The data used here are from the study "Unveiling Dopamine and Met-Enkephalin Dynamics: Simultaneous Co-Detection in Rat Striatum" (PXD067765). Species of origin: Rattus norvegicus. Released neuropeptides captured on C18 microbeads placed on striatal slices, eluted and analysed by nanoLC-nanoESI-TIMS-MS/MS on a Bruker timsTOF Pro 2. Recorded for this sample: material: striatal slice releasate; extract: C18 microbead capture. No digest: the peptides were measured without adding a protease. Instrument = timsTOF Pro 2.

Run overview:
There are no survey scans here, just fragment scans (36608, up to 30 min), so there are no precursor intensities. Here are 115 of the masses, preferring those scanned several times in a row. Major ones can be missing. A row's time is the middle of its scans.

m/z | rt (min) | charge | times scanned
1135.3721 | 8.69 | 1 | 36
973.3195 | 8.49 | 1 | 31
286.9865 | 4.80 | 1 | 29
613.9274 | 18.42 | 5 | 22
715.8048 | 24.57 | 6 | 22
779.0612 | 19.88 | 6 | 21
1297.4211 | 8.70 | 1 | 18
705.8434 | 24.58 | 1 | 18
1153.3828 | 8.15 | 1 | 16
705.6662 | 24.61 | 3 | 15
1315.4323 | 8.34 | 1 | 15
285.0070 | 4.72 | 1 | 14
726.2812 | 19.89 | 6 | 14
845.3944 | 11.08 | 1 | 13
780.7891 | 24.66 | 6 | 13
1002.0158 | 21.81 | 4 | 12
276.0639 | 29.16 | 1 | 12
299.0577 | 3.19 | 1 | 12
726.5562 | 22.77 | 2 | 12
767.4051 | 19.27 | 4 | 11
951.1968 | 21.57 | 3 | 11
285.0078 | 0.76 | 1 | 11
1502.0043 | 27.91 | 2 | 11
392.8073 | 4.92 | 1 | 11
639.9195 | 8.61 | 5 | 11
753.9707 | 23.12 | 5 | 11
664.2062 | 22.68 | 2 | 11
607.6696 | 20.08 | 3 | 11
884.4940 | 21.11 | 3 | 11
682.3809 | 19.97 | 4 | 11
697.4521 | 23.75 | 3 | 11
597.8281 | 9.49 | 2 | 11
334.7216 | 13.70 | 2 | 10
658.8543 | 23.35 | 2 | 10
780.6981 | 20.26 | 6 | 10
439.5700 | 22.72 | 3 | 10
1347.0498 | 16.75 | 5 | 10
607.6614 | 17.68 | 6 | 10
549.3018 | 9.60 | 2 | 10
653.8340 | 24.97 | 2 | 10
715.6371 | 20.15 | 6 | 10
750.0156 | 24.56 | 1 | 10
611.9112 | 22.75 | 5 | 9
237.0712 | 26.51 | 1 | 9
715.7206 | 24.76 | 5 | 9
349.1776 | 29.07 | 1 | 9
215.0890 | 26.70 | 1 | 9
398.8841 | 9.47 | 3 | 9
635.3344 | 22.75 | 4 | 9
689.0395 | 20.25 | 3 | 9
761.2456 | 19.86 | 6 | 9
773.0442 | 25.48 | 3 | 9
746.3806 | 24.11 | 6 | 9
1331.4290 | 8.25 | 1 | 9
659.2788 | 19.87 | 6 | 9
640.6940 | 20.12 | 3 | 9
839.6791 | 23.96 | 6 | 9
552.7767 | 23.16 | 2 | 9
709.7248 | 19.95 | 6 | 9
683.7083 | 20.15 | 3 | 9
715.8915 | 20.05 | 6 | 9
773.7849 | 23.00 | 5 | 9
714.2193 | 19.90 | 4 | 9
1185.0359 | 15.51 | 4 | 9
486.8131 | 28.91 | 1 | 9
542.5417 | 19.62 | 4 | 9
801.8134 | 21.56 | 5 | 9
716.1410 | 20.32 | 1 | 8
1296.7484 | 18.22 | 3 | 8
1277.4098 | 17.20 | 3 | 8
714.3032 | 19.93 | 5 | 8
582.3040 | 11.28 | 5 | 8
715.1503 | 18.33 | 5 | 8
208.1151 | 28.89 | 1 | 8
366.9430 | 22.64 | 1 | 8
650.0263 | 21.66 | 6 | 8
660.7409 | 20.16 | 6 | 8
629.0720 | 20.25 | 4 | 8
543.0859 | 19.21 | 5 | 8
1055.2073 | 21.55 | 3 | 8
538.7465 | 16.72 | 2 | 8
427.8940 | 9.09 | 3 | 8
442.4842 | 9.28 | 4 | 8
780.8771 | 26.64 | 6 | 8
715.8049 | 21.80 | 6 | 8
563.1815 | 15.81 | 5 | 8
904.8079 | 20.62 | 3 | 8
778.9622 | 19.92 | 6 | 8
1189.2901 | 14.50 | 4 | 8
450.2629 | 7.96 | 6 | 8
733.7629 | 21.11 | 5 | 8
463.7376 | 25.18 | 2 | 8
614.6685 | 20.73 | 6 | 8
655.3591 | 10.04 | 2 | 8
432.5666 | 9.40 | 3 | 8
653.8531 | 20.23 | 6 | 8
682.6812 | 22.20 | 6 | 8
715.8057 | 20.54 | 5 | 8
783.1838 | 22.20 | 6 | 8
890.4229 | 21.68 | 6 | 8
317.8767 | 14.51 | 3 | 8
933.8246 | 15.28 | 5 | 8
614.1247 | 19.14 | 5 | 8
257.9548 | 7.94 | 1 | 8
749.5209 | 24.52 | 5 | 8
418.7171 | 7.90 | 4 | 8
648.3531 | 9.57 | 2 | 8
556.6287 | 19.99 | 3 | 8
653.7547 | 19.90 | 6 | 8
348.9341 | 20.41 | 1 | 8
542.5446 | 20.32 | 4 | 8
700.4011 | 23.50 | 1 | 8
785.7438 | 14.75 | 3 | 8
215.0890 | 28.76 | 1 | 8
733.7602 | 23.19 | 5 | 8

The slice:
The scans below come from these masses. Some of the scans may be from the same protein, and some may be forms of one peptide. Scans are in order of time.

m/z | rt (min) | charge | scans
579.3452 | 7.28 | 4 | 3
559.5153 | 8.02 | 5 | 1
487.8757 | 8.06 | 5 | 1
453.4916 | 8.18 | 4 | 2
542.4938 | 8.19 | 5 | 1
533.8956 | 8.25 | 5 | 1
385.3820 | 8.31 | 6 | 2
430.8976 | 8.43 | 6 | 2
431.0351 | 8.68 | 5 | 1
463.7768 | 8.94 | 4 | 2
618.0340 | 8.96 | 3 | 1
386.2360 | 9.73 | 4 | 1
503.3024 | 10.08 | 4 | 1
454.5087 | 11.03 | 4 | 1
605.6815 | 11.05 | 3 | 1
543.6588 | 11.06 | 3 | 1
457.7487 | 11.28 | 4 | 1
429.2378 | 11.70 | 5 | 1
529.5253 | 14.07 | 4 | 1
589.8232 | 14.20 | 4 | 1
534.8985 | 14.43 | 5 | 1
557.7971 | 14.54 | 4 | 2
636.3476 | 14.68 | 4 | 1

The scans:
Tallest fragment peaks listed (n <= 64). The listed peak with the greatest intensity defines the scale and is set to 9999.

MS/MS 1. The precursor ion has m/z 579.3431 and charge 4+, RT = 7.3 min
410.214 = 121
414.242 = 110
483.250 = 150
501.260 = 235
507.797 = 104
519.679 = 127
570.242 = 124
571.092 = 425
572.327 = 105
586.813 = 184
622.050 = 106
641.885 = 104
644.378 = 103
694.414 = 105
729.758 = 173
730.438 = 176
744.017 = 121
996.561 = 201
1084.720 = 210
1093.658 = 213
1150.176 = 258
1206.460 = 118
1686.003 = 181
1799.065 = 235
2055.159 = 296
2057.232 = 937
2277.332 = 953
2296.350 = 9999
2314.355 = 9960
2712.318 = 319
Peak identities:
* 483.25 = b4-H2O
* 501.26 = b4
* 507.80 = b8²⁺
* 519.68 = y12³⁺
* 572.33 = b9²⁺
* 641.89 = y10-H2O²⁺
* 996.56 = b8-H2O
* 1686.00 = y13
* 2055.16 = b16
* 2057.23 = y16
* 2314.36 = p
First choice: EKKDKEKKEIKKERKELK
How sure: 0.90
Not ruled out: nothing close
Source protein: Microtubule-associated protein 1A (Map1a, P34926)

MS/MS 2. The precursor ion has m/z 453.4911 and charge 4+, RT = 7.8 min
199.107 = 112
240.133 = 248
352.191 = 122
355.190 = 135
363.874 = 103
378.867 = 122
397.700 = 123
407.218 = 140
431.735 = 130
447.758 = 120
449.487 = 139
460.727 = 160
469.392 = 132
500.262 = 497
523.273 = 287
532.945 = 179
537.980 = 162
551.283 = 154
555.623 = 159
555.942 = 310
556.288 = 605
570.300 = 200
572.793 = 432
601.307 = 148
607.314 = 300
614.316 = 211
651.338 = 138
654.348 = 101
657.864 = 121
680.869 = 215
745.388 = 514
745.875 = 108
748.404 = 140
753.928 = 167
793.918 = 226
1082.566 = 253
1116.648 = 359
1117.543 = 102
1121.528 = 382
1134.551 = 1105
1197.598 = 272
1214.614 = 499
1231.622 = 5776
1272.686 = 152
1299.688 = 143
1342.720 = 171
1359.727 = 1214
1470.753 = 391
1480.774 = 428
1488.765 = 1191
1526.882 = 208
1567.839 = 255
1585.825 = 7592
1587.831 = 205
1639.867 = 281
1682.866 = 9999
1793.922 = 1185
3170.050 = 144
Peak identities:
* 352.19 = y6²⁺
* 355.19 = PEK internal
* 378.87 = y10³⁺
* 607.31 = y11-H2O²⁺
* 1117.54 = y10-NH3
* 1134.55 = y10
* 1214.61 = y11-NH3
* 1231.62 = y11
* 1342.72 = y12-NH3
* 1359.73 = y12
* 1470.75 = y13-H2O
* 1488.77 = y13
* 1567.84 = y14-H2O
* 1585.83 = y14
* 1682.87 = y15
First choice: KPPEKPSKSERVRGES
How sure: 0.90
Not ruled out: nothing close
Source protein: Microtubule-associated protein 1A (Map1a, P34926)

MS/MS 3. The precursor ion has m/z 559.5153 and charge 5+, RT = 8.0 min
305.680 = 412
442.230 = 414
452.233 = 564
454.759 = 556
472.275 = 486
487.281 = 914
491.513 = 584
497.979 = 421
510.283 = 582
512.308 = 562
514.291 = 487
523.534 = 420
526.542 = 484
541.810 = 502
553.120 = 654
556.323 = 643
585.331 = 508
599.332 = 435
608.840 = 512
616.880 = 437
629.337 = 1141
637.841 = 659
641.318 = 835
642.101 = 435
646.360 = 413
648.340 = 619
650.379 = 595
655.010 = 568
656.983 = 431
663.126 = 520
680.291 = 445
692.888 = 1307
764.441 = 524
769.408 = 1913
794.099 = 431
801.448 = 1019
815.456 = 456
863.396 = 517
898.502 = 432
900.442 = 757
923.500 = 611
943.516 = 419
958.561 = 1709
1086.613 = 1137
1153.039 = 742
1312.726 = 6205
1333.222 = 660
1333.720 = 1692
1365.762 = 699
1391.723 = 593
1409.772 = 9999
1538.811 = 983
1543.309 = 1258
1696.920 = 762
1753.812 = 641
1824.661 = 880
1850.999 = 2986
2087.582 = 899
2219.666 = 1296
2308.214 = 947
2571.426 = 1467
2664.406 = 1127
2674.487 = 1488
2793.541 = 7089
Peak identities:
* 442.23 = KEPS internal
* 472.28 = b8²⁺
* 487.28 = b4
* 512.31 = b9-NH3²⁺
* 556.32 = y14³⁺
* 585.33 = y15³⁺
* 599.33 = y10-H2O²⁺
* 629.34 = y5-NH3
* 646.36 = y5
* 648.34 = y11-NH3²⁺
* 692.89 = b12²⁺
* 958.56 = y8
* 1086.61 = y9
* 1312.73 = y11
* 1333.22 = y23²⁺
* 1333.72 = y23²⁺ iso1
* 1409.77 = y12
* 1851.00 = y16
* 2793.54 = p
First choice: KTEKKAKEPSEKPPEKPSKSERVR
How sure: 0.90
Not ruled out: nothing close
Source protein: Microtubule-associated protein 1A (Map1a, P34926)

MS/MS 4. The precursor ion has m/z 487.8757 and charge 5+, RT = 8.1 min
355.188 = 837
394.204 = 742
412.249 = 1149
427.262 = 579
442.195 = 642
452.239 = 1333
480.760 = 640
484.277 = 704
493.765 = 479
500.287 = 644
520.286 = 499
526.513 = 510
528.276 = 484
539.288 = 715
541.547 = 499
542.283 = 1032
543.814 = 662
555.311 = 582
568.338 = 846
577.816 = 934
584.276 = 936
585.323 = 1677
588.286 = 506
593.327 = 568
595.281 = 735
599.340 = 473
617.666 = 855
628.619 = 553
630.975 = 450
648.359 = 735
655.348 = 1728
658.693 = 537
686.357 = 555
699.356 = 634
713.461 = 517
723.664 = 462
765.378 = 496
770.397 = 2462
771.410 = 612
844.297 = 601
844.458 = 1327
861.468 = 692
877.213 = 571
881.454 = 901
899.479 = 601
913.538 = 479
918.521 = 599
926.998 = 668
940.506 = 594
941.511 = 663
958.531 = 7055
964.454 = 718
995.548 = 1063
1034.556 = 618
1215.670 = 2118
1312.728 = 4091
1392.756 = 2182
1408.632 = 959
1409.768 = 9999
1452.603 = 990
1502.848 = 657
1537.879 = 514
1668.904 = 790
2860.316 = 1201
Relative to scan 3, the neutral mass is about 358.20 Da lighter. The peaks in common include that scan's y11, y12 and y15³⁺.
Peak identities:
* 355.19 = KEP internal
* 452.24 = EKPP internal
* 484.28 = p-H2O⁵⁺
* 543.81 = y9²⁺
* 568.34 = b5-NH3
* 585.32 = y15³⁺
* 599.34 = y10-H2O²⁺
* 617.67 = y16³⁺
* 648.36 = y11-NH3²⁺
* 844.46 = y7-NH3
* 861.47 = y7
* 881.45 = b8-NH3
* 940.51 = y8-H2O
* 941.51 = y8-NH3
* 958.53 = y8
* 1215.67 = y10
* 1312.73 = y11
* 1392.76 = y12-NH3
* 1409.77 = y12
* 1537.88 = y13
First choice: KKAKEPSEKPPEKPSKSERVR
How sure: 0.90
Not ruled out: nothing close
Source protein: Microtubule-associated protein 1A (Map1a, P34926)

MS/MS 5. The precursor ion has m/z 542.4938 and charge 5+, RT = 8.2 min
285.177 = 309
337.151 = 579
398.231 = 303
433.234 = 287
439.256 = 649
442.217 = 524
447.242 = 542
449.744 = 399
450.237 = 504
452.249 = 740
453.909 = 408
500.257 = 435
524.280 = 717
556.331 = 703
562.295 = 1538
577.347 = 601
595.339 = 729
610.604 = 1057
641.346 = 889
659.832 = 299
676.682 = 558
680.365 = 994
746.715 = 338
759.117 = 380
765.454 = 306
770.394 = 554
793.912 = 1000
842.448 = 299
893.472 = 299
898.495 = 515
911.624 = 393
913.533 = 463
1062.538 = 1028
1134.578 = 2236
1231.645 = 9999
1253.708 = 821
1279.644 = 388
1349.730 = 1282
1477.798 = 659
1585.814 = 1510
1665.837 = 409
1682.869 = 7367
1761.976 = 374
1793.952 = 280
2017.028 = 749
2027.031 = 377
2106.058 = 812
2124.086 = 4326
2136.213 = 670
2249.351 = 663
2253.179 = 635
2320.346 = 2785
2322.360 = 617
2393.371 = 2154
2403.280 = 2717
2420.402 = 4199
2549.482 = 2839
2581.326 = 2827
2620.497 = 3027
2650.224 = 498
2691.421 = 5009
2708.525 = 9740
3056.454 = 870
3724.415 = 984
Against scan 4, this peptide measures about 273.09 Da heavier. Shifted by that mass, divided by the ion's charge: that scan's y7 to 1134.58 (y10 here), y8 to 1231.65 (y11 here), y9²⁺ to 680.37 (y12²⁺ here), y11 to 1585.81 (y14 here), y12 to 1682.87 (y15 here).
Peak identities:
* 449.74 = b8²⁺
* 452.25 = EKPP internal
* 453.91 = y12³⁺
* 524.28 = y9²⁺
* 680.37 = y12²⁺
* 898.50 = b8
* 1062.54 = y19²⁺
* 1134.58 = y10
* 1231.65 = y11
* 1349.73 = b12
* 1477.80 = b13
* 1585.81 = y14
* 1665.84 = y15-NH3
* 1682.87 = y15
* 1793.95 = y16-NH3
* 2027.03 = y18
* 2106.06 = y19-H2O
* 2124.09 = y19
* 2253.18 = y20
First choice: KKAKEPSEKPPEKPSKSERVRGES
How sure: 0.90
Not ruled out: nothing close
Source protein: Microtubule-associated protein 1A (Map1a, P34926)

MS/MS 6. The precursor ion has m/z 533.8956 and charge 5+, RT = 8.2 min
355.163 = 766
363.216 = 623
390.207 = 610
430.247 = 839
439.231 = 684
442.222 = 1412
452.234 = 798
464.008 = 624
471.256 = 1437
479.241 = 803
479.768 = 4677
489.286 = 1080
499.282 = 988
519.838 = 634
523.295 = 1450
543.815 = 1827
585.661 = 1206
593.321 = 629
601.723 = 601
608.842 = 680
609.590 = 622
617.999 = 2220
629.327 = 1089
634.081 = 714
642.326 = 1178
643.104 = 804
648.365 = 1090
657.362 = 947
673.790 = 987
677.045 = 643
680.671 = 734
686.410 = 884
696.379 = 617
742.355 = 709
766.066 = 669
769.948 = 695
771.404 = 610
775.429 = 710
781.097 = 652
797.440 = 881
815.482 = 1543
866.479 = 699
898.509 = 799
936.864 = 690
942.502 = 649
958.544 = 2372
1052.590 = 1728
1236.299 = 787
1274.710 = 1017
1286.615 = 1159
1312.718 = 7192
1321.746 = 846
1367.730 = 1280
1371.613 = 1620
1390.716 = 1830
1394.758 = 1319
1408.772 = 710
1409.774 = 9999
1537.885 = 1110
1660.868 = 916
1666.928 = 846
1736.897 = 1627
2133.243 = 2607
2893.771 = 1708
Compared with scan 3, this peptide measures about 128.10 Da lighter. Shared peaks include that scan's y8, y11 and y12.
Peak identities:
* 442.22 = KEPS internal
* 471.26 = y8-NH3²⁺
* 479.77 = y8²⁺
* 543.82 = y9²⁺
* 629.33 = y5-NH3
* 648.37 = y11-NH3²⁺
* 686.41 = b6
* 696.38 = y12-H2O²⁺
* 797.44 = b7-H2O
* 815.48 = b7
* 958.54 = y8
* 1312.72 = y11
* 1409.77 = y12
* 1537.89 = y13
* 1666.93 = y14
* 1736.90 = y15-NH3
First choice: TEKKAKEPSEKPPEKPSKSERVR
How sure: 0.90
Not ruled out: nothing close
Source protein: Microtubule-associated protein 1A (Map1a, P34926)

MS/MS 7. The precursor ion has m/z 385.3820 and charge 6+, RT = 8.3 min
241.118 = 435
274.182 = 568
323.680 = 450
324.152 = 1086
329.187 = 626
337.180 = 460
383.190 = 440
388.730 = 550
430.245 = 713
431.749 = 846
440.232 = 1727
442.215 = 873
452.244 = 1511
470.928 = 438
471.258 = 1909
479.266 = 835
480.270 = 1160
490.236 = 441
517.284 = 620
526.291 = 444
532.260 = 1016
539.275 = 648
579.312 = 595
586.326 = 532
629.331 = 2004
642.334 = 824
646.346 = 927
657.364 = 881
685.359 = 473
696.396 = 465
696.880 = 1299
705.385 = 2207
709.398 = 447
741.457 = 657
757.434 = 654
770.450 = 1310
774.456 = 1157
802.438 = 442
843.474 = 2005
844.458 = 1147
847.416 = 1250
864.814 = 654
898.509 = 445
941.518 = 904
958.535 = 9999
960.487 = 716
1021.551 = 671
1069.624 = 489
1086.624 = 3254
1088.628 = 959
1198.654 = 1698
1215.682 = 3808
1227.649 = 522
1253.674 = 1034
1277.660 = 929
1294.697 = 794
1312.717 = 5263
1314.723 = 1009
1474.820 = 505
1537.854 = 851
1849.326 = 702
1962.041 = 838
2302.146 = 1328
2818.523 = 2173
Relative to scan 4, this peptide measures about 128.09 Da lighter. Recurring here: that scan's y8, y10, y11 and y13.
Peak identities:
* 274.18 = y2
* 323.68 = y5²⁺
* 324.15 = PPE internal
* 440.23 = b4-NH3
* 452.24 = EKPP internal
* 471.26 = y8-NH3²⁺
* 539.28 = PSEKP internal
* 629.33 = y5-NH3
* 646.35 = y5
* 685.36 = PSKSER internal
* 696.40 = y12-H2O²⁺
* 696.88 = y12-NH3²⁺
* 705.39 = y12²⁺
* 757.43 = y6-NH3
* 774.46 = y6
* 843.47 = y7-H2O
* 844.46 = y7-NH3
* 898.51 = b8
* 941.52 = y8-NH3
* 958.54 = y8
* 1069.62 = y9-NH3
* 1086.62 = y9
* 1198.65 = y10-NH3
* 1215.68 = y10
* 1294.70 = y11-H2O
* 1312.72 = y11
* 1537.85 = y13
* 1962.04 = y17-H2O
First choice: KAKEPSEKPPEKPSKSERVR
How sure: 0.90
Not ruled out: nothing close
Source protein: Microtubule-associated protein 1A (Map1a, P34926)

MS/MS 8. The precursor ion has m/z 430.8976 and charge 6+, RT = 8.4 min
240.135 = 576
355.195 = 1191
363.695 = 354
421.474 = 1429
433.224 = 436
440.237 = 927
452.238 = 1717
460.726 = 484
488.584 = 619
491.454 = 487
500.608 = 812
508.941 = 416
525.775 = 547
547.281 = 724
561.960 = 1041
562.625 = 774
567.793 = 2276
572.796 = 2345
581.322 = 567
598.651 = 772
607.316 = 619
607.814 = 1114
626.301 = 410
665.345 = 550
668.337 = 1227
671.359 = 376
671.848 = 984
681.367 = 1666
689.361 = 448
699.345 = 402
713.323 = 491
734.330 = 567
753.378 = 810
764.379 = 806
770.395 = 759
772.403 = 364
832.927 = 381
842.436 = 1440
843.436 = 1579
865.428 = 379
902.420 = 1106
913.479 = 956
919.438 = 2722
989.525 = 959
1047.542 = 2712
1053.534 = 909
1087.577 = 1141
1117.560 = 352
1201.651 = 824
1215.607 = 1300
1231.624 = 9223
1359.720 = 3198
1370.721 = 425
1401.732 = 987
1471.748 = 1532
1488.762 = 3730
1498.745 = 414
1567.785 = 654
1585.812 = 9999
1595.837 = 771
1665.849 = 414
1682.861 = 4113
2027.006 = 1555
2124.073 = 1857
Relative to scan 5, the neutral mass is about 128.09 Da lighter. Shared peaks include that scan's y11, y14, y15, y18 and y19. Moved by the same mass: that scan's b8 to 770.40 (b7 here).
Peak identities:
* 355.20 = KEP internal
* 452.24 = EKPP internal
* 547.28 = y5
* 567.79 = y10²⁺
* 607.32 = y11-H2O²⁺
* 671.36 = y12-H2O²⁺
* 671.85 = y12-NH3²⁺
* 753.38 = b7-NH3
* 770.40 = b7
* 832.93 = y15-H2O²⁺
* 902.42 = y8-NH3
* 919.44 = y8
* 1047.54 = y9
* 1053.53 = y19-H2O²⁺
* 1117.56 = y10-NH3
* 1231.62 = y11
* 1359.72 = y12
* 1471.75 = y13-NH3
* 1488.76 = y13
* 1567.79 = y14-H2O
* 1585.81 = y14
* 1665.85 = y15-NH3
* 1682.86 = y15
* 2027.01 = y18
* 2124.07 = y19
First choice: KAKEPSEKPPEKPSKSERVRGES
How sure: 0.99
Not ruled out: nothing close
Source protein: Microtubule-associated protein 1A (Map1a, P34926)

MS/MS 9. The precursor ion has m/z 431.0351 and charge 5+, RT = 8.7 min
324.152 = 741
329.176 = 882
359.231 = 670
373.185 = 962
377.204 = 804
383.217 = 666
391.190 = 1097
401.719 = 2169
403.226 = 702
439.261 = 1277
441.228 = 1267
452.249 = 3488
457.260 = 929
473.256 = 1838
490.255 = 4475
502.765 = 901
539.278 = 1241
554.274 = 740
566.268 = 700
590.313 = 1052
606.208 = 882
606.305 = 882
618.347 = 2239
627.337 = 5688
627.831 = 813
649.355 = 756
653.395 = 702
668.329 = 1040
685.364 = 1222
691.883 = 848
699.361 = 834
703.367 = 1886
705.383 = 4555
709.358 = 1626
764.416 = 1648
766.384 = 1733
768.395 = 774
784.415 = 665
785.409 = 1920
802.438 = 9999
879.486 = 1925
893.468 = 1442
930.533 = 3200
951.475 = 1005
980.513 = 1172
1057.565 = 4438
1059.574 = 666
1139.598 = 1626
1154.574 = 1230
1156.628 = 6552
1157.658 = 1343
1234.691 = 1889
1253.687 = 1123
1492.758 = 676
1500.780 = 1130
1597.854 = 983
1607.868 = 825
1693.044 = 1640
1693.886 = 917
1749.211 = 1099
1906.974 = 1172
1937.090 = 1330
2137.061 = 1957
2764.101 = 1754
Against scan 7, the neutral mass is about 156.11 Da lighter. Moved by the same mass: scan 7's y6 to 618.35 (y5 here), y8 to 802.44 (y7 here), y9 to 930.53 (y8 here), y10 to 1059.57 (y9 here), y11 to 1156.63 (y10 here).
Peak identities:
* 324.15 = PPE internal
* 329.18 = AKE internal
* 373.19 = SER internal
* 401.72 = y7²⁺
* 403.23 = y3
* 439.26 = b4-H2O
* 441.23 = b8-NH3²⁺
* 452.25 = EKPP internal
* 457.26 = b4
* 490.26 = y4
* 539.28 = PSEKP internal
* 618.35 = y5
* 627.34 = y11²⁺
* 627.83 = y11²⁺ iso1
* 685.36 = PSKSER internal
* 705.38 = y6
* 784.42 = y7-H2O
* 785.41 = y7-NH3
* 802.44 = y7
* 930.53 = y8
* 1059.57 = y9
* 1139.60 = y10-NH3
* 1156.63 = y10
* 1253.69 = y11
* 1492.76 = y13-H2O
* 1597.85 = y14
First choice: KAKEPSEKPPEKPSKSERV
How sure: 0.99
Not ruled out: nothing close
Source protein: Microtubule-associated protein 1A (Map1a, P34926)

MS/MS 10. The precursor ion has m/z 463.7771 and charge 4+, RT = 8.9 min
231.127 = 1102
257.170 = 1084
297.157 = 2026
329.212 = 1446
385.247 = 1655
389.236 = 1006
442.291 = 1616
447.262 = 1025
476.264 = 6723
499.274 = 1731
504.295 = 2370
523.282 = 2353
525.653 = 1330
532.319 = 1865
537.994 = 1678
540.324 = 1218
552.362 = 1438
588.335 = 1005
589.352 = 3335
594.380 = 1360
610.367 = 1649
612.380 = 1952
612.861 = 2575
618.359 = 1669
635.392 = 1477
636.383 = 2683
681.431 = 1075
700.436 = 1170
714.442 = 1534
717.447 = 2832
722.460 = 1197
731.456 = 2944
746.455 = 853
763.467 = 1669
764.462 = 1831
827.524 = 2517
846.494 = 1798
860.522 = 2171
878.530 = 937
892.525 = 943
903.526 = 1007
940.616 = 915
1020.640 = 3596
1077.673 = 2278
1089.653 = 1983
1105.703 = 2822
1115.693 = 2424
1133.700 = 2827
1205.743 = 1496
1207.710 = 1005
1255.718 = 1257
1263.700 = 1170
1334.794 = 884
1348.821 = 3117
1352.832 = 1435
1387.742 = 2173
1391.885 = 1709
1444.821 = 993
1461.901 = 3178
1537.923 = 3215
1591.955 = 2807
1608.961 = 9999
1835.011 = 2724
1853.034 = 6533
Peak identities:
* 297.16 = b3-H2O
* 329.21 = KIS internal
* 385.25 = KAGK internal
* 389.24 = y3
* 476.26 = y4
* 589.35 = y5
* 610.37 = b6-H2O
* 612.86 = y10²⁺
* 700.44 = y6-NH3
* 717.45 = y6
* 846.49 = y7
* 860.52 = b8-H2O
* 878.53 = b8
* 1207.71 = y10-NH3
* 1263.70 = b11
* 1334.79 = y11-H2O
* 1352.83 = y11
* 1537.92 = y13
* 1591.96 = b14
* 1608.96 = y14
First choice: DKAGKKHLKEKISKLE
How sure: 0.99
Not ruled out: nothing close
Source protein: Microtubule-associated protein 1A (Map1a, P34926)

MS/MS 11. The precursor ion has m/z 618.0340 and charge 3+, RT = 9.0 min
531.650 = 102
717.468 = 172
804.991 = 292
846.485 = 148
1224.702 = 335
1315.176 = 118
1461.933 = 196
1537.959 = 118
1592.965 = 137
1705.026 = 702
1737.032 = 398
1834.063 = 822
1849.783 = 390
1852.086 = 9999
Peak identities:
* 717.47 = y6
* 804.99 = y14²⁺
* 846.49 = y7
* 1224.70 = y10
* 1537.96 = y13
* 1705.03 = b15
* 1737.03 = y15
* 1852.09 = p
First choice: DKAGKKHLKEKISKLE
How sure: 0.90
Not ruled out: nothing close
Source protein: Microtubule-associated protein 1A (Map1a, P34926)

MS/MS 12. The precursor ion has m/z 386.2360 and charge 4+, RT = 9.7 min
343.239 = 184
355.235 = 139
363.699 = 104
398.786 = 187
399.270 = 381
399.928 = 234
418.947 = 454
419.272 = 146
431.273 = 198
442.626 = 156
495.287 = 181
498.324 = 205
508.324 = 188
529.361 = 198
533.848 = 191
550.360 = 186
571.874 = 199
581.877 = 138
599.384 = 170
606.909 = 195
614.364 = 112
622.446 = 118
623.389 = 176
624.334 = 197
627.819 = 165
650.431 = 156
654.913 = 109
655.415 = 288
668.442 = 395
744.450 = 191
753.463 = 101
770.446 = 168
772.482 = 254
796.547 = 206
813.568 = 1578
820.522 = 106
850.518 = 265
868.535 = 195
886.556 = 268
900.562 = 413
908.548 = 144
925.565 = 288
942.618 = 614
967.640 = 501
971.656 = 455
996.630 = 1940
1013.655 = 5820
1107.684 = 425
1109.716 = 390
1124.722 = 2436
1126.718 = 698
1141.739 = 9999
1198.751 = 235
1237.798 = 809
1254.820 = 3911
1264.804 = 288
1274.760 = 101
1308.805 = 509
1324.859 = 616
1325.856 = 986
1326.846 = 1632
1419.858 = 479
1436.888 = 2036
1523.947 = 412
Peak identities:
* 343.24 = y5²⁺
* 418.95 = y10³⁺
* 442.63 = y11³⁺
* 498.32 = y8-H2O²⁺
* 529.36 = y4
* 654.91 = y11-NH3²⁺
* 668.44 = y5-NH3
* 796.55 = y6-NH3
* 813.57 = y6
* 925.57 = y7-NH3
* 942.62 = y7
* 996.63 = y8-NH3
* 1013.66 = y8
* 1124.72 = y9-NH3
* 1141.74 = y9
* 1237.80 = y10-NH3
* 1254.82 = y10
* 1308.81 = y11-NH3
* 1325.86 = y11
* 1436.89 = y12-H2O
First choice: SEALKAEKRRLIK
How sure: 0.99
Not ruled out: nothing close
Source protein: Microtubule-associated protein 1A (Map1a, P34926)

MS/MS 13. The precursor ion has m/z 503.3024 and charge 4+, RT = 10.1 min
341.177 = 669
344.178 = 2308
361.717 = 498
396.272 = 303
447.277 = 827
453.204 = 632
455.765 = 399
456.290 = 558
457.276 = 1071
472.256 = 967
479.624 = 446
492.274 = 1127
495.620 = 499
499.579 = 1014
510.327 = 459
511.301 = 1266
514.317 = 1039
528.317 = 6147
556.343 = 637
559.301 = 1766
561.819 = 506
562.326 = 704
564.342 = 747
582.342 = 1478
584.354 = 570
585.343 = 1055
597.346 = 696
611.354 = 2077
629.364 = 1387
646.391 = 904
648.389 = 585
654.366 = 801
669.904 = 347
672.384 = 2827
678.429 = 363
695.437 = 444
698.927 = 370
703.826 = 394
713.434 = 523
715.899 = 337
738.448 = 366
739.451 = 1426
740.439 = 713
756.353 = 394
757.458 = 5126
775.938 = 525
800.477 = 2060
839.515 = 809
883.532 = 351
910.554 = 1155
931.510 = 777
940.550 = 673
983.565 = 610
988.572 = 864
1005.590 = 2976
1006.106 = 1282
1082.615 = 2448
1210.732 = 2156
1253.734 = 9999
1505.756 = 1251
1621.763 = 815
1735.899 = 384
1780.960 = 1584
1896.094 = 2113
Peak identities:
* 341.18 = KPD internal
* 344.18 = y3
* 396.27 = b3-NH3
* 492.27 = b8²⁺
* 514.32 = y9²⁺
* 528.32 = b4
* 556.34 = b14³⁺
* 559.30 = y5
* 597.35 = b10-NH3²⁺
* 611.35 = b5-H2O
* 629.36 = b5
* 654.37 = y6-H2O
* 669.90 = b11²⁺
* 672.38 = y6
* 695.44 = PEVKKL internal
* 739.45 = b6-H2O
* 740.44 = b6-NH3
* 757.46 = b6
* 800.48 = y7
* 910.55 = y8-H2O
* 983.57 = b8
* 1005.59 = p²⁺
* 1006.11 = p²⁺ iso1
* 1082.62 = b9
* 1253.73 = y11
First choice: KRKDTKPEVKKLSKPDL
How sure: 0.99
Not ruled out: nothing close
Source protein: Microtubule-associated protein 1A (Map1a, P34926)

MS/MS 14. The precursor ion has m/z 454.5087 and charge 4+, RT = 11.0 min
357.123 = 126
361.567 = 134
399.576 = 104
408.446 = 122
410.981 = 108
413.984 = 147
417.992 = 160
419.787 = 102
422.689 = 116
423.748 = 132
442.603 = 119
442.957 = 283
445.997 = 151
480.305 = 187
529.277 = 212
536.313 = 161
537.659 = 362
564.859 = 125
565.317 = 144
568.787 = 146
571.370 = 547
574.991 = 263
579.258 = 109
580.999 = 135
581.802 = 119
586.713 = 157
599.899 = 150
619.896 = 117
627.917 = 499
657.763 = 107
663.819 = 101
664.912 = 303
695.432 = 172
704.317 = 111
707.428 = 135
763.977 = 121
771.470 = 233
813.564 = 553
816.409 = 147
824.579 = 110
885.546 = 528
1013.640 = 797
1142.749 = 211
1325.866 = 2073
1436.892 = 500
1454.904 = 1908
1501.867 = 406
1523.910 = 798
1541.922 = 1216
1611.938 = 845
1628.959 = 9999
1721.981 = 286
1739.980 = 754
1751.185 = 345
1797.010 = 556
Relative to scan 12, the neutral mass is about 273.09 Da heavier. The peaks in common include that scan's y6, y8 and y11.
Peak identities:
* 571.37 = y9²⁺
* 627.92 = y10²⁺
* 771.47 = y13²⁺
* 813.56 = y6
* 1013.64 = y8
* 1325.87 = y11
* 1436.89 = y12-H2O
* 1454.90 = y12
* 1523.91 = y13-H2O
* 1541.92 = y13
* 1611.94 = y14-NH3
* 1628.96 = y14
* 1739.98 = y15-H2O
First choice: GESSEALKAEKRRLIK
How sure: 0.99
Not ruled out: nothing close
Source protein: Microtubule-associated protein 1A (Map1a, P34926)

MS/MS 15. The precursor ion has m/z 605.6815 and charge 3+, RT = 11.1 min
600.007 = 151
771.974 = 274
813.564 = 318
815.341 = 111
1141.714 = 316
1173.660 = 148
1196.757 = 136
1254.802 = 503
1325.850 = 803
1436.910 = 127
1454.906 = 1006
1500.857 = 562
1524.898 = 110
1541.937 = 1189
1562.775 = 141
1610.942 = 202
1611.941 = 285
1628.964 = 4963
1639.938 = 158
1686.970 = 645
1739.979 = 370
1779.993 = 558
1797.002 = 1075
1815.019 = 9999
Same neutral mass as scan 14, in a different charge state and at about the same time. Recurring here: that scan's y6, y11, y12, y13 and y14.
Peak identities:
* 600.01 = p-NH3³⁺
* 813.56 = y6
* 1141.71 = y9
* 1254.80 = y10
* 1325.85 = y11
* 1436.91 = y12-H2O
* 1454.91 = y12
* 1524.90 = y13-NH3
* 1541.94 = y13
* 1610.94 = y14-H2O
* 1611.94 = y14-NH3
* 1628.96 = y14
* 1739.98 = y15-H2O
* 1815.02 = p
First choice: GESSEALKAEKRRLIK
How sure: 0.90
Not ruled out: nothing close
Source protein: Microtubule-associated protein 1A (Map1a, P34926)

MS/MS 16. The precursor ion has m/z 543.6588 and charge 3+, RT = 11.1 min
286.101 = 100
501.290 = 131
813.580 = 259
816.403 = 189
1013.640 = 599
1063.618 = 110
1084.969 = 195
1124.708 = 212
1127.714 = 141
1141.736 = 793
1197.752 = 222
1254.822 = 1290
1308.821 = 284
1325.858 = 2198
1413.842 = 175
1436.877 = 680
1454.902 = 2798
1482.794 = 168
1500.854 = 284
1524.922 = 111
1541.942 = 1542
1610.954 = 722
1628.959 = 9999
Compared with scan 12, the neutral mass is about 87.04 Da heavier. Shared peaks include that scan's y6, y8, y9, y10 and y11.
Peak identities:
* 286.10 = b3-H2O
* 813.58 = y6
* 816.40 = b8
* 1013.64 = y8
* 1124.71 = y9-NH3
* 1141.74 = y9
* 1254.82 = y10
* 1308.82 = y11-NH3
* 1325.86 = y11
* 1436.88 = y12-H2O
* 1454.90 = y12
* 1524.92 = y13-NH3
* 1541.94 = y13
* 1628.96 = p
First choice: SSEALKAEKRRLIK
How sure: 0.99
Not ruled out: nothing close
Source protein: Microtubule-associated protein 1A (Map1a, P34926)

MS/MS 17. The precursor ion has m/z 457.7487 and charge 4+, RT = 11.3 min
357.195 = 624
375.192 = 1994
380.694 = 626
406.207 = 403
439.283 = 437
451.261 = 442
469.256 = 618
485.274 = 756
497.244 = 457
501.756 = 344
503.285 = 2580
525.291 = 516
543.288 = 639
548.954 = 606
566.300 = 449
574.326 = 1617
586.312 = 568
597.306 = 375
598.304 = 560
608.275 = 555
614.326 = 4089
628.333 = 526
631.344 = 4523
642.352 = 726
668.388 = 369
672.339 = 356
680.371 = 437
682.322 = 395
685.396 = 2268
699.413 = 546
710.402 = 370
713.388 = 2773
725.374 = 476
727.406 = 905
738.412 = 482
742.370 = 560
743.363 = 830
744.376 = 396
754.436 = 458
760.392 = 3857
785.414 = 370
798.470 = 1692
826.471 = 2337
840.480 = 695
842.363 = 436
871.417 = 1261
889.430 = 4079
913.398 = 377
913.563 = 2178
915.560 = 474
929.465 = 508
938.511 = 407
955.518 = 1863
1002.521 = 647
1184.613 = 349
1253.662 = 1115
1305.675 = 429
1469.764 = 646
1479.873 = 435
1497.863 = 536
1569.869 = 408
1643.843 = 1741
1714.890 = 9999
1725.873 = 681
Peak identities:
* 357.20 = y3-H2O
* 375.19 = y3
* 380.69 = y7²⁺
* 485.27 = b13³⁺
* 501.76 = y9²⁺
* 503.29 = y4
* 543.29 = KREE internal
* 574.33 = y5
* 614.33 = y6-NH3
* 631.34 = y6
* 699.41 = a6
* 710.40 = b6-NH3
* 727.41 = b6
* 742.37 = y7-H2O
* 743.36 = y7-NH3
* 744.38 = y7-NH3 iso1
* 760.39 = y7
* 798.47 = a7
* 826.47 = b7
* 871.42 = y8-H2O
* 889.43 = y8
* 1002.52 = y9
* 1643.84 = y14
* 1714.89 = y15
First choice: LAKREEVLEEGAKEAR
How sure: 0.99
Not ruled out: nothing close
Source protein: Microtubule-associated protein 1A (Map1a, P34926)

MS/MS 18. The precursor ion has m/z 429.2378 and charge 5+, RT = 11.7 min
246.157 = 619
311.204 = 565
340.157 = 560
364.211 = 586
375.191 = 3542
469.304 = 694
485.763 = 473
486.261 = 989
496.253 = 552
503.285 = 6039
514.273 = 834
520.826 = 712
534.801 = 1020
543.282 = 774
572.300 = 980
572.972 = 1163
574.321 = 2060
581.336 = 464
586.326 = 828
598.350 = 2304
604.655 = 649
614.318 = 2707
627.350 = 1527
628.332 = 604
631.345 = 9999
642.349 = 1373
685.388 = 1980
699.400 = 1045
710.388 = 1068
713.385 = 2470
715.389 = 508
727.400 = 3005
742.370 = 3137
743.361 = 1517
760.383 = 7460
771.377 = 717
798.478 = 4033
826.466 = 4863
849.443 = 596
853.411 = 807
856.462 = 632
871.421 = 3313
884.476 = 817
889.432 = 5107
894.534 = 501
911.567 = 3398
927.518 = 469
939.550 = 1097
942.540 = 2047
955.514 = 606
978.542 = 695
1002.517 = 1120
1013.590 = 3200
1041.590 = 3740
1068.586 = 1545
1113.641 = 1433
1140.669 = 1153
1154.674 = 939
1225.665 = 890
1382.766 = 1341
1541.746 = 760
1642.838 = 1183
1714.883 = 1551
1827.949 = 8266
Relative to scan 17, this peptide measures about 314.19 Da heavier. Recurring here: scan 17's y3, y4, y5, y6, y7, y8, y9 and y15. Moved by the same mass: scan 17's b6 to 1041.59 (b9 here), b7 to 1140.67 (b10 here).
Peak identities:
* 246.16 = y2
* 375.19 = y3
* 486.26 = y4-NH3
* 503.29 = y4
* 543.28 = KREE internal
* 572.30 = y15³⁺
* 574.32 = y5
* 614.32 = y6-NH3
* 627.35 = b11²⁺
* 631.35 = y6
* 742.37 = y7-H2O
* 743.36 = y7-NH3
* 760.38 = y7
* 849.44 = y15-NH3²⁺
* 871.42 = y8-H2O
* 884.48 = b16²⁺
* 889.43 = y8
* 894.53 = b8-H2O
* 978.54 = y17²⁺
* 1002.52 = y9
* 1013.59 = a9
* 1041.59 = b9
* 1140.67 = b10
* 1382.77 = b12
* 1714.88 = y15
* 1827.95 = y16
First choice: VSKLAKREEVLEEGAKEAR
How sure: 0.99
Not ruled out: nothing close
Source protein: Microtubule-associated protein 1A (Map1a, P34926)

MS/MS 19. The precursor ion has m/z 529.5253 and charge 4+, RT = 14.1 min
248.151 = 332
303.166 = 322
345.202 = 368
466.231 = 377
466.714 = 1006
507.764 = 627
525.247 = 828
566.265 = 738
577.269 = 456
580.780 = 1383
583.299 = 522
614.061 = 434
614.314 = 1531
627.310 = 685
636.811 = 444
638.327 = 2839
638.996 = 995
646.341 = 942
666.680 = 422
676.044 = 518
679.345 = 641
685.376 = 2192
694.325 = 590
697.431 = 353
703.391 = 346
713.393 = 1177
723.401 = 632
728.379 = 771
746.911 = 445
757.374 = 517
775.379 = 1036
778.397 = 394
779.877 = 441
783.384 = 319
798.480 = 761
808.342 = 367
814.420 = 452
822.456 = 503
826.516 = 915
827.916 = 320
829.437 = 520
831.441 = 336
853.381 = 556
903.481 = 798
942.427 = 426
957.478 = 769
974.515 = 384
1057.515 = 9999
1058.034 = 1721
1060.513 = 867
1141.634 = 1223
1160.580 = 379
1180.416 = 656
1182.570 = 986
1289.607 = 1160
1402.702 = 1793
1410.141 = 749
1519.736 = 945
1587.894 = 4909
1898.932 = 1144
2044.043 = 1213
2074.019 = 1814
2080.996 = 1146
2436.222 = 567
Peak identities:
* 507.76 = y10-NH3²⁺
* 580.78 = y11²⁺
* 614.31 = b5
* 636.81 = y12-NH3²⁺
* 638.33 = b17³⁺
* 646.34 = y6
* 676.04 = b18³⁺
* 713.39 = b6
* 757.37 = y7-H2O
* 775.38 = y7
* 903.48 = y8
* 957.48 = y9-NH3
* 974.52 = y9
* 1058.03 = p²⁺
* 1160.58 = y11
* 1289.61 = y12
* 1402.70 = y13
* 1898.93 = y17-NH3
* 2044.04 = y18
First choice: AKREEVLEEGAKEARSELA
How sure: 0.99
Not ruled out: nothing close
Source protein: Microtubule-associated protein 1A (Map1a, P34926)

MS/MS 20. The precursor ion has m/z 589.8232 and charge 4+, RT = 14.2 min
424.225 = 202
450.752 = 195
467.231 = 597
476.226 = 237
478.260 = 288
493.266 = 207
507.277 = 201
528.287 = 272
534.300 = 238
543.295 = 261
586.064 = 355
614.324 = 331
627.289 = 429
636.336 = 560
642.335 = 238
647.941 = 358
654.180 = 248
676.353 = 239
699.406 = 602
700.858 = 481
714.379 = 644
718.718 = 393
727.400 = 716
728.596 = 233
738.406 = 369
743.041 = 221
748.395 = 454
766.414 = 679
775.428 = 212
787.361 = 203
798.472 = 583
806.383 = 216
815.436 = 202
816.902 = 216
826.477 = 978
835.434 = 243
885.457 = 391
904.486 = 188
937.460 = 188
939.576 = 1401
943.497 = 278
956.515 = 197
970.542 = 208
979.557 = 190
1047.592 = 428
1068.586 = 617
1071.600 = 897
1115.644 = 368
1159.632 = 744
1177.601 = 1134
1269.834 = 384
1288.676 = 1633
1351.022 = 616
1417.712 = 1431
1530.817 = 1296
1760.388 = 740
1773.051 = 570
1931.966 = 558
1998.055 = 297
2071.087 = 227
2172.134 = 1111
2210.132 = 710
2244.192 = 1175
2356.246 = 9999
Compared with scan 17, this peptide measures about 528.30 Da heavier. The peaks in common include scan 17's b6 and b7. Shifted by that mass: scan 17's y6 to 1159.63 (y11 here), y7 to 1288.68 (y12 here), y8 to 1417.71 (y13 here), y9 to 1530.82 (y14 here), y14 to 2172.13 (y19 here).
Peak identities:
* 507.28 = y9-H2O²⁺
* 528.29 = b14³⁺
* 543.30 = y10-NH3²⁺
* 636.34 = y12-NH3²⁺
* 699.41 = a6
* 700.86 = y13-NH3²⁺
* 727.40 = b6
* 748.40 = y20³⁺
* 798.47 = a7
* 815.44 = y15²⁺
* 826.48 = b7
* 885.46 = y8-H2O
* 1068.59 = b9
* 1159.63 = y11
* 1288.68 = y12
* 1417.71 = y13
* 1530.82 = y14
* 2172.13 = y19
* 2210.13 = b20
* 2356.25 = p
First choice: LAKREEVLEEGAKEARSELAK
How sure: 0.90
Not ruled out: nothing close
Source protein: Microtubule-associated protein 1A (Map1a, P34926)

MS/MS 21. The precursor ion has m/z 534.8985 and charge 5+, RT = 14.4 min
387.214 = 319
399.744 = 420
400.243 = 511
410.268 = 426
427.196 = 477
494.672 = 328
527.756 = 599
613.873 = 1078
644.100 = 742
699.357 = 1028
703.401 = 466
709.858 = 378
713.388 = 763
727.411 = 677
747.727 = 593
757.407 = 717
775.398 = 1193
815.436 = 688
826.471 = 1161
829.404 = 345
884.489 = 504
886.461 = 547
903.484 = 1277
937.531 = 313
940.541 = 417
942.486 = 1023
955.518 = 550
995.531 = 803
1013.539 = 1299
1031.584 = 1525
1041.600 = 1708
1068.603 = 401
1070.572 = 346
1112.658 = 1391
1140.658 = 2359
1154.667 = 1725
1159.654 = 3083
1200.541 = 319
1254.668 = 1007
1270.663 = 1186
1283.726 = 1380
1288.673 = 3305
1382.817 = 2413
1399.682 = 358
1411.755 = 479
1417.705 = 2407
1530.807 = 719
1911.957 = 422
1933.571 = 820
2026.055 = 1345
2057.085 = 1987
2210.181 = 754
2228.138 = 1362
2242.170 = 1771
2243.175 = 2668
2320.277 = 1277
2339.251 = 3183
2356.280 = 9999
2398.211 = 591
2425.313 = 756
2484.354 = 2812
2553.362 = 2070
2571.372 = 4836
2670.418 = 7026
Compared with scan 20, the neutral mass is about 314.19 Da heavier. The peaks in common include that scan's y11, y12, y13, y14 and y15²⁺. Shifted by that mass: scan 20's b6 to 1041.60 (b9 here), b7 to 1140.66 (b10 here).
Peak identities:
* 387.21 = y11³⁺
* 410.27 = b4-H2O
* 703.40 = y6
* 757.41 = y7-NH3
* 815.44 = y15²⁺
* 884.49 = b16²⁺
* 886.46 = y8-NH3
* 903.48 = y8
* 1013.54 = y9-H2O
* 1031.58 = y9
* 1041.60 = b9
* 1112.66 = a10
* 1140.66 = b10
* 1159.65 = y11
* 1270.66 = y12-H2O
* 1288.67 = y12
* 1382.82 = b12
* 1399.68 = y13-H2O
* 1417.71 = y13
* 1530.81 = y14
* 2026.06 = y18-H2O
* 2243.18 = y20
* 2339.25 = y21-NH3
* 2356.28 = y21
* 2484.35 = y22
* 2553.36 = y23-H2O
* 2571.37 = y23
First choice: VSKLAKREEVLEEGAKEARSELAK
How sure: 0.99
Not ruled out: nothing close
Source protein: Microtubule-associated protein 1A (Map1a, P34926)

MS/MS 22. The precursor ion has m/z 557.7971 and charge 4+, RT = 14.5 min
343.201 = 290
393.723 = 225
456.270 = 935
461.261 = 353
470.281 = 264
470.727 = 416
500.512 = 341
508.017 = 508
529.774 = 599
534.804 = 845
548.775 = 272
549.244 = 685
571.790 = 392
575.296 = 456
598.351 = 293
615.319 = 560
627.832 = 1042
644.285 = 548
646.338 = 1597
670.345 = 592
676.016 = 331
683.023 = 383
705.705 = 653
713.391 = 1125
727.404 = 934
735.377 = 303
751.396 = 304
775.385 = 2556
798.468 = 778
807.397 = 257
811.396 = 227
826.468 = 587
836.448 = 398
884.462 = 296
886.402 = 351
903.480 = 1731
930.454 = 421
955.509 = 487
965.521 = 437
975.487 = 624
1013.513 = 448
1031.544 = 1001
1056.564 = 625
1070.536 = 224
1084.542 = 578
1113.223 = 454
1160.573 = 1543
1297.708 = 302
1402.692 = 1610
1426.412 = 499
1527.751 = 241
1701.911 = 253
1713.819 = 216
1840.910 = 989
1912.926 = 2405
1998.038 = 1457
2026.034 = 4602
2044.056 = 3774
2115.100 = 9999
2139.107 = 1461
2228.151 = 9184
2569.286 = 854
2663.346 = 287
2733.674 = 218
Compared with scan 19, the neutral mass is about 113.09 Da heavier. The peaks in common include that scan's y6, y7, y8, y11, y13 and y18. Shifted by that mass, divided by the ion's charge: scan 19's b5 to 727.40 (b6 here), b6 to 826.47 (b7 here), b17³⁺ to 676.02 (b18³⁺ here).
Peak identities:
* 461.26 = b8-H2O²⁺
* 470.28 = b8²⁺
* 534.80 = b9²⁺
* 571.79 = y11-H2O²⁺
* 575.30 = y5
* 598.35 = b5
* 627.83 = b11²⁺
* 646.34 = y6
* 676.02 = b18³⁺
* 705.71 = y19³⁺
* 727.40 = b6
* 751.40 = y14²⁺
* 775.39 = y7
* 798.47 = a7
* 807.40 = y15-NH3²⁺
* 826.47 = b7
* 903.48 = y8
* 1013.51 = b18²⁺
* 1031.54 = y10
* 1160.57 = y11
* 1402.69 = y13
* 1998.04 = a18
* 2026.03 = b18
* 2044.06 = y18
* 2115.10 = y19
* 2139.11 = b19
* 2228.15 = p
First choice: LAKREEVLEEGAKEARSELA
How sure: 0.99
Not ruled out: nothing close
Source protein: Microtubule-associated protein 1A (Map1a, P34926)

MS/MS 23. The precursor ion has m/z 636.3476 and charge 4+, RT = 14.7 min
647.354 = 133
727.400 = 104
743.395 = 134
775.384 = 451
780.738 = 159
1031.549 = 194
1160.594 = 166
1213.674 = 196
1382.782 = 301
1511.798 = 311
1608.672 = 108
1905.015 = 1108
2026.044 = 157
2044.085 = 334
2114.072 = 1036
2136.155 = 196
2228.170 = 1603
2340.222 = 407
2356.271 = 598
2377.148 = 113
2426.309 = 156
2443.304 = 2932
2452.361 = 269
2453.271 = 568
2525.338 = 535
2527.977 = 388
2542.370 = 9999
Compared with scan 21, this peptide measures about 128.09 Da lighter. Moved by the same mass: scan 21's y8 to 775.38 (y7 here), y11 to 1031.55 (y10 here), y12 to 1160.59 (y11 here), y21 to 2228.17 (y20 here), y22 to 2356.27 (y21 here).
Peak identities:
* 743.40 = y20³⁺
* 775.38 = y7
* 780.74 = b21³⁺
* 1031.55 = y10
* 1160.59 = y11
* 1213.67 = y22-NH3²⁺
* 1382.78 = b12
* 1511.80 = b13
* 2026.04 = y18-H2O
* 2044.09 = y18
* 2228.17 = y20
* 2340.22 = b21
* 2356.27 = y21
* 2426.31 = y22-NH3
* 2443.30 = y22
* 2453.27 = b22
* 2542.37 = p
First choice: VSKLAKREEVLEEGAKEARSELA
How sure: 0.90
Not ruled out: nothing close
Source protein: Microtubule-associated protein 1A (Map1a, P34926)

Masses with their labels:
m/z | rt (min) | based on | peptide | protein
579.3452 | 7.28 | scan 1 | EKKDKEKKEIKKERKELK | Map1a
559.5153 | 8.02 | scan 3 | KTEKKAKEPSEKPPEKPSKSERVR | Map1a
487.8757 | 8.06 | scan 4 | KKAKEPSEKPPEKPSKSERVR | Map1a
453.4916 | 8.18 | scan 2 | KPPEKPSKSERVRGES | Map1a
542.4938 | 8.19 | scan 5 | KKAKEPSEKPPEKPSKSERVRGES | Map1a
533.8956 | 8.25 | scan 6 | TEKKAKEPSEKPPEKPSKSERVR | Map1a
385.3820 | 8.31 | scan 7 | KAKEPSEKPPEKPSKSERVR | Map1a
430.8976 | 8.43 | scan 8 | KAKEPSEKPPEKPSKSERVRGES | Map1a
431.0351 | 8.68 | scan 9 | KAKEPSEKPPEKPSKSERV | Map1a
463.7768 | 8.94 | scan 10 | DKAGKKHLKEKISKLE | Map1a
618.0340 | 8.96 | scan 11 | DKAGKKHLKEKISKLE | Map1a
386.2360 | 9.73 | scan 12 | SEALKAEKRRLIK | Map1a
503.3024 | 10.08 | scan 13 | KRKDTKPEVKKLSKPDL | Map1a
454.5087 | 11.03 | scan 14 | GESSEALKAEKRRLIK | Map1a
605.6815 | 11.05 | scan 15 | GESSEALKAEKRRLIK | Map1a
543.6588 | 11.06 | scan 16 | SSEALKAEKRRLIK | Map1a
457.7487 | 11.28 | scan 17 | LAKREEVLEEGAKEAR | Map1a
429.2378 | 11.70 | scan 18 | VSKLAKREEVLEEGAKEAR | Map1a
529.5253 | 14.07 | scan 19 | AKREEVLEEGAKEARSELA | Map1a
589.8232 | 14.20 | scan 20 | LAKREEVLEEGAKEARSELAK | Map1a
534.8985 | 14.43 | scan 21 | VSKLAKREEVLEEGAKEARSELAK | Map1a
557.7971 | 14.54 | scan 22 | LAKREEVLEEGAKEARSELA | Map1a
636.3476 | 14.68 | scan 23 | VSKLAKREEVLEEGAKEARSELA | Map1a

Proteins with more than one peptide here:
- Scans 1, 2, 3, 4, 5, 6, 7, 8, 9, 10, 11, 12, 13, 14, 15, 16, 17, 18, 19, 20, 21, 22 and 23: 21 peptides of Microtubule-associated protein 1A (Map1a, P34926). These scans cover residues 331-354, 358-431 and 448-464 of its 2774 residues.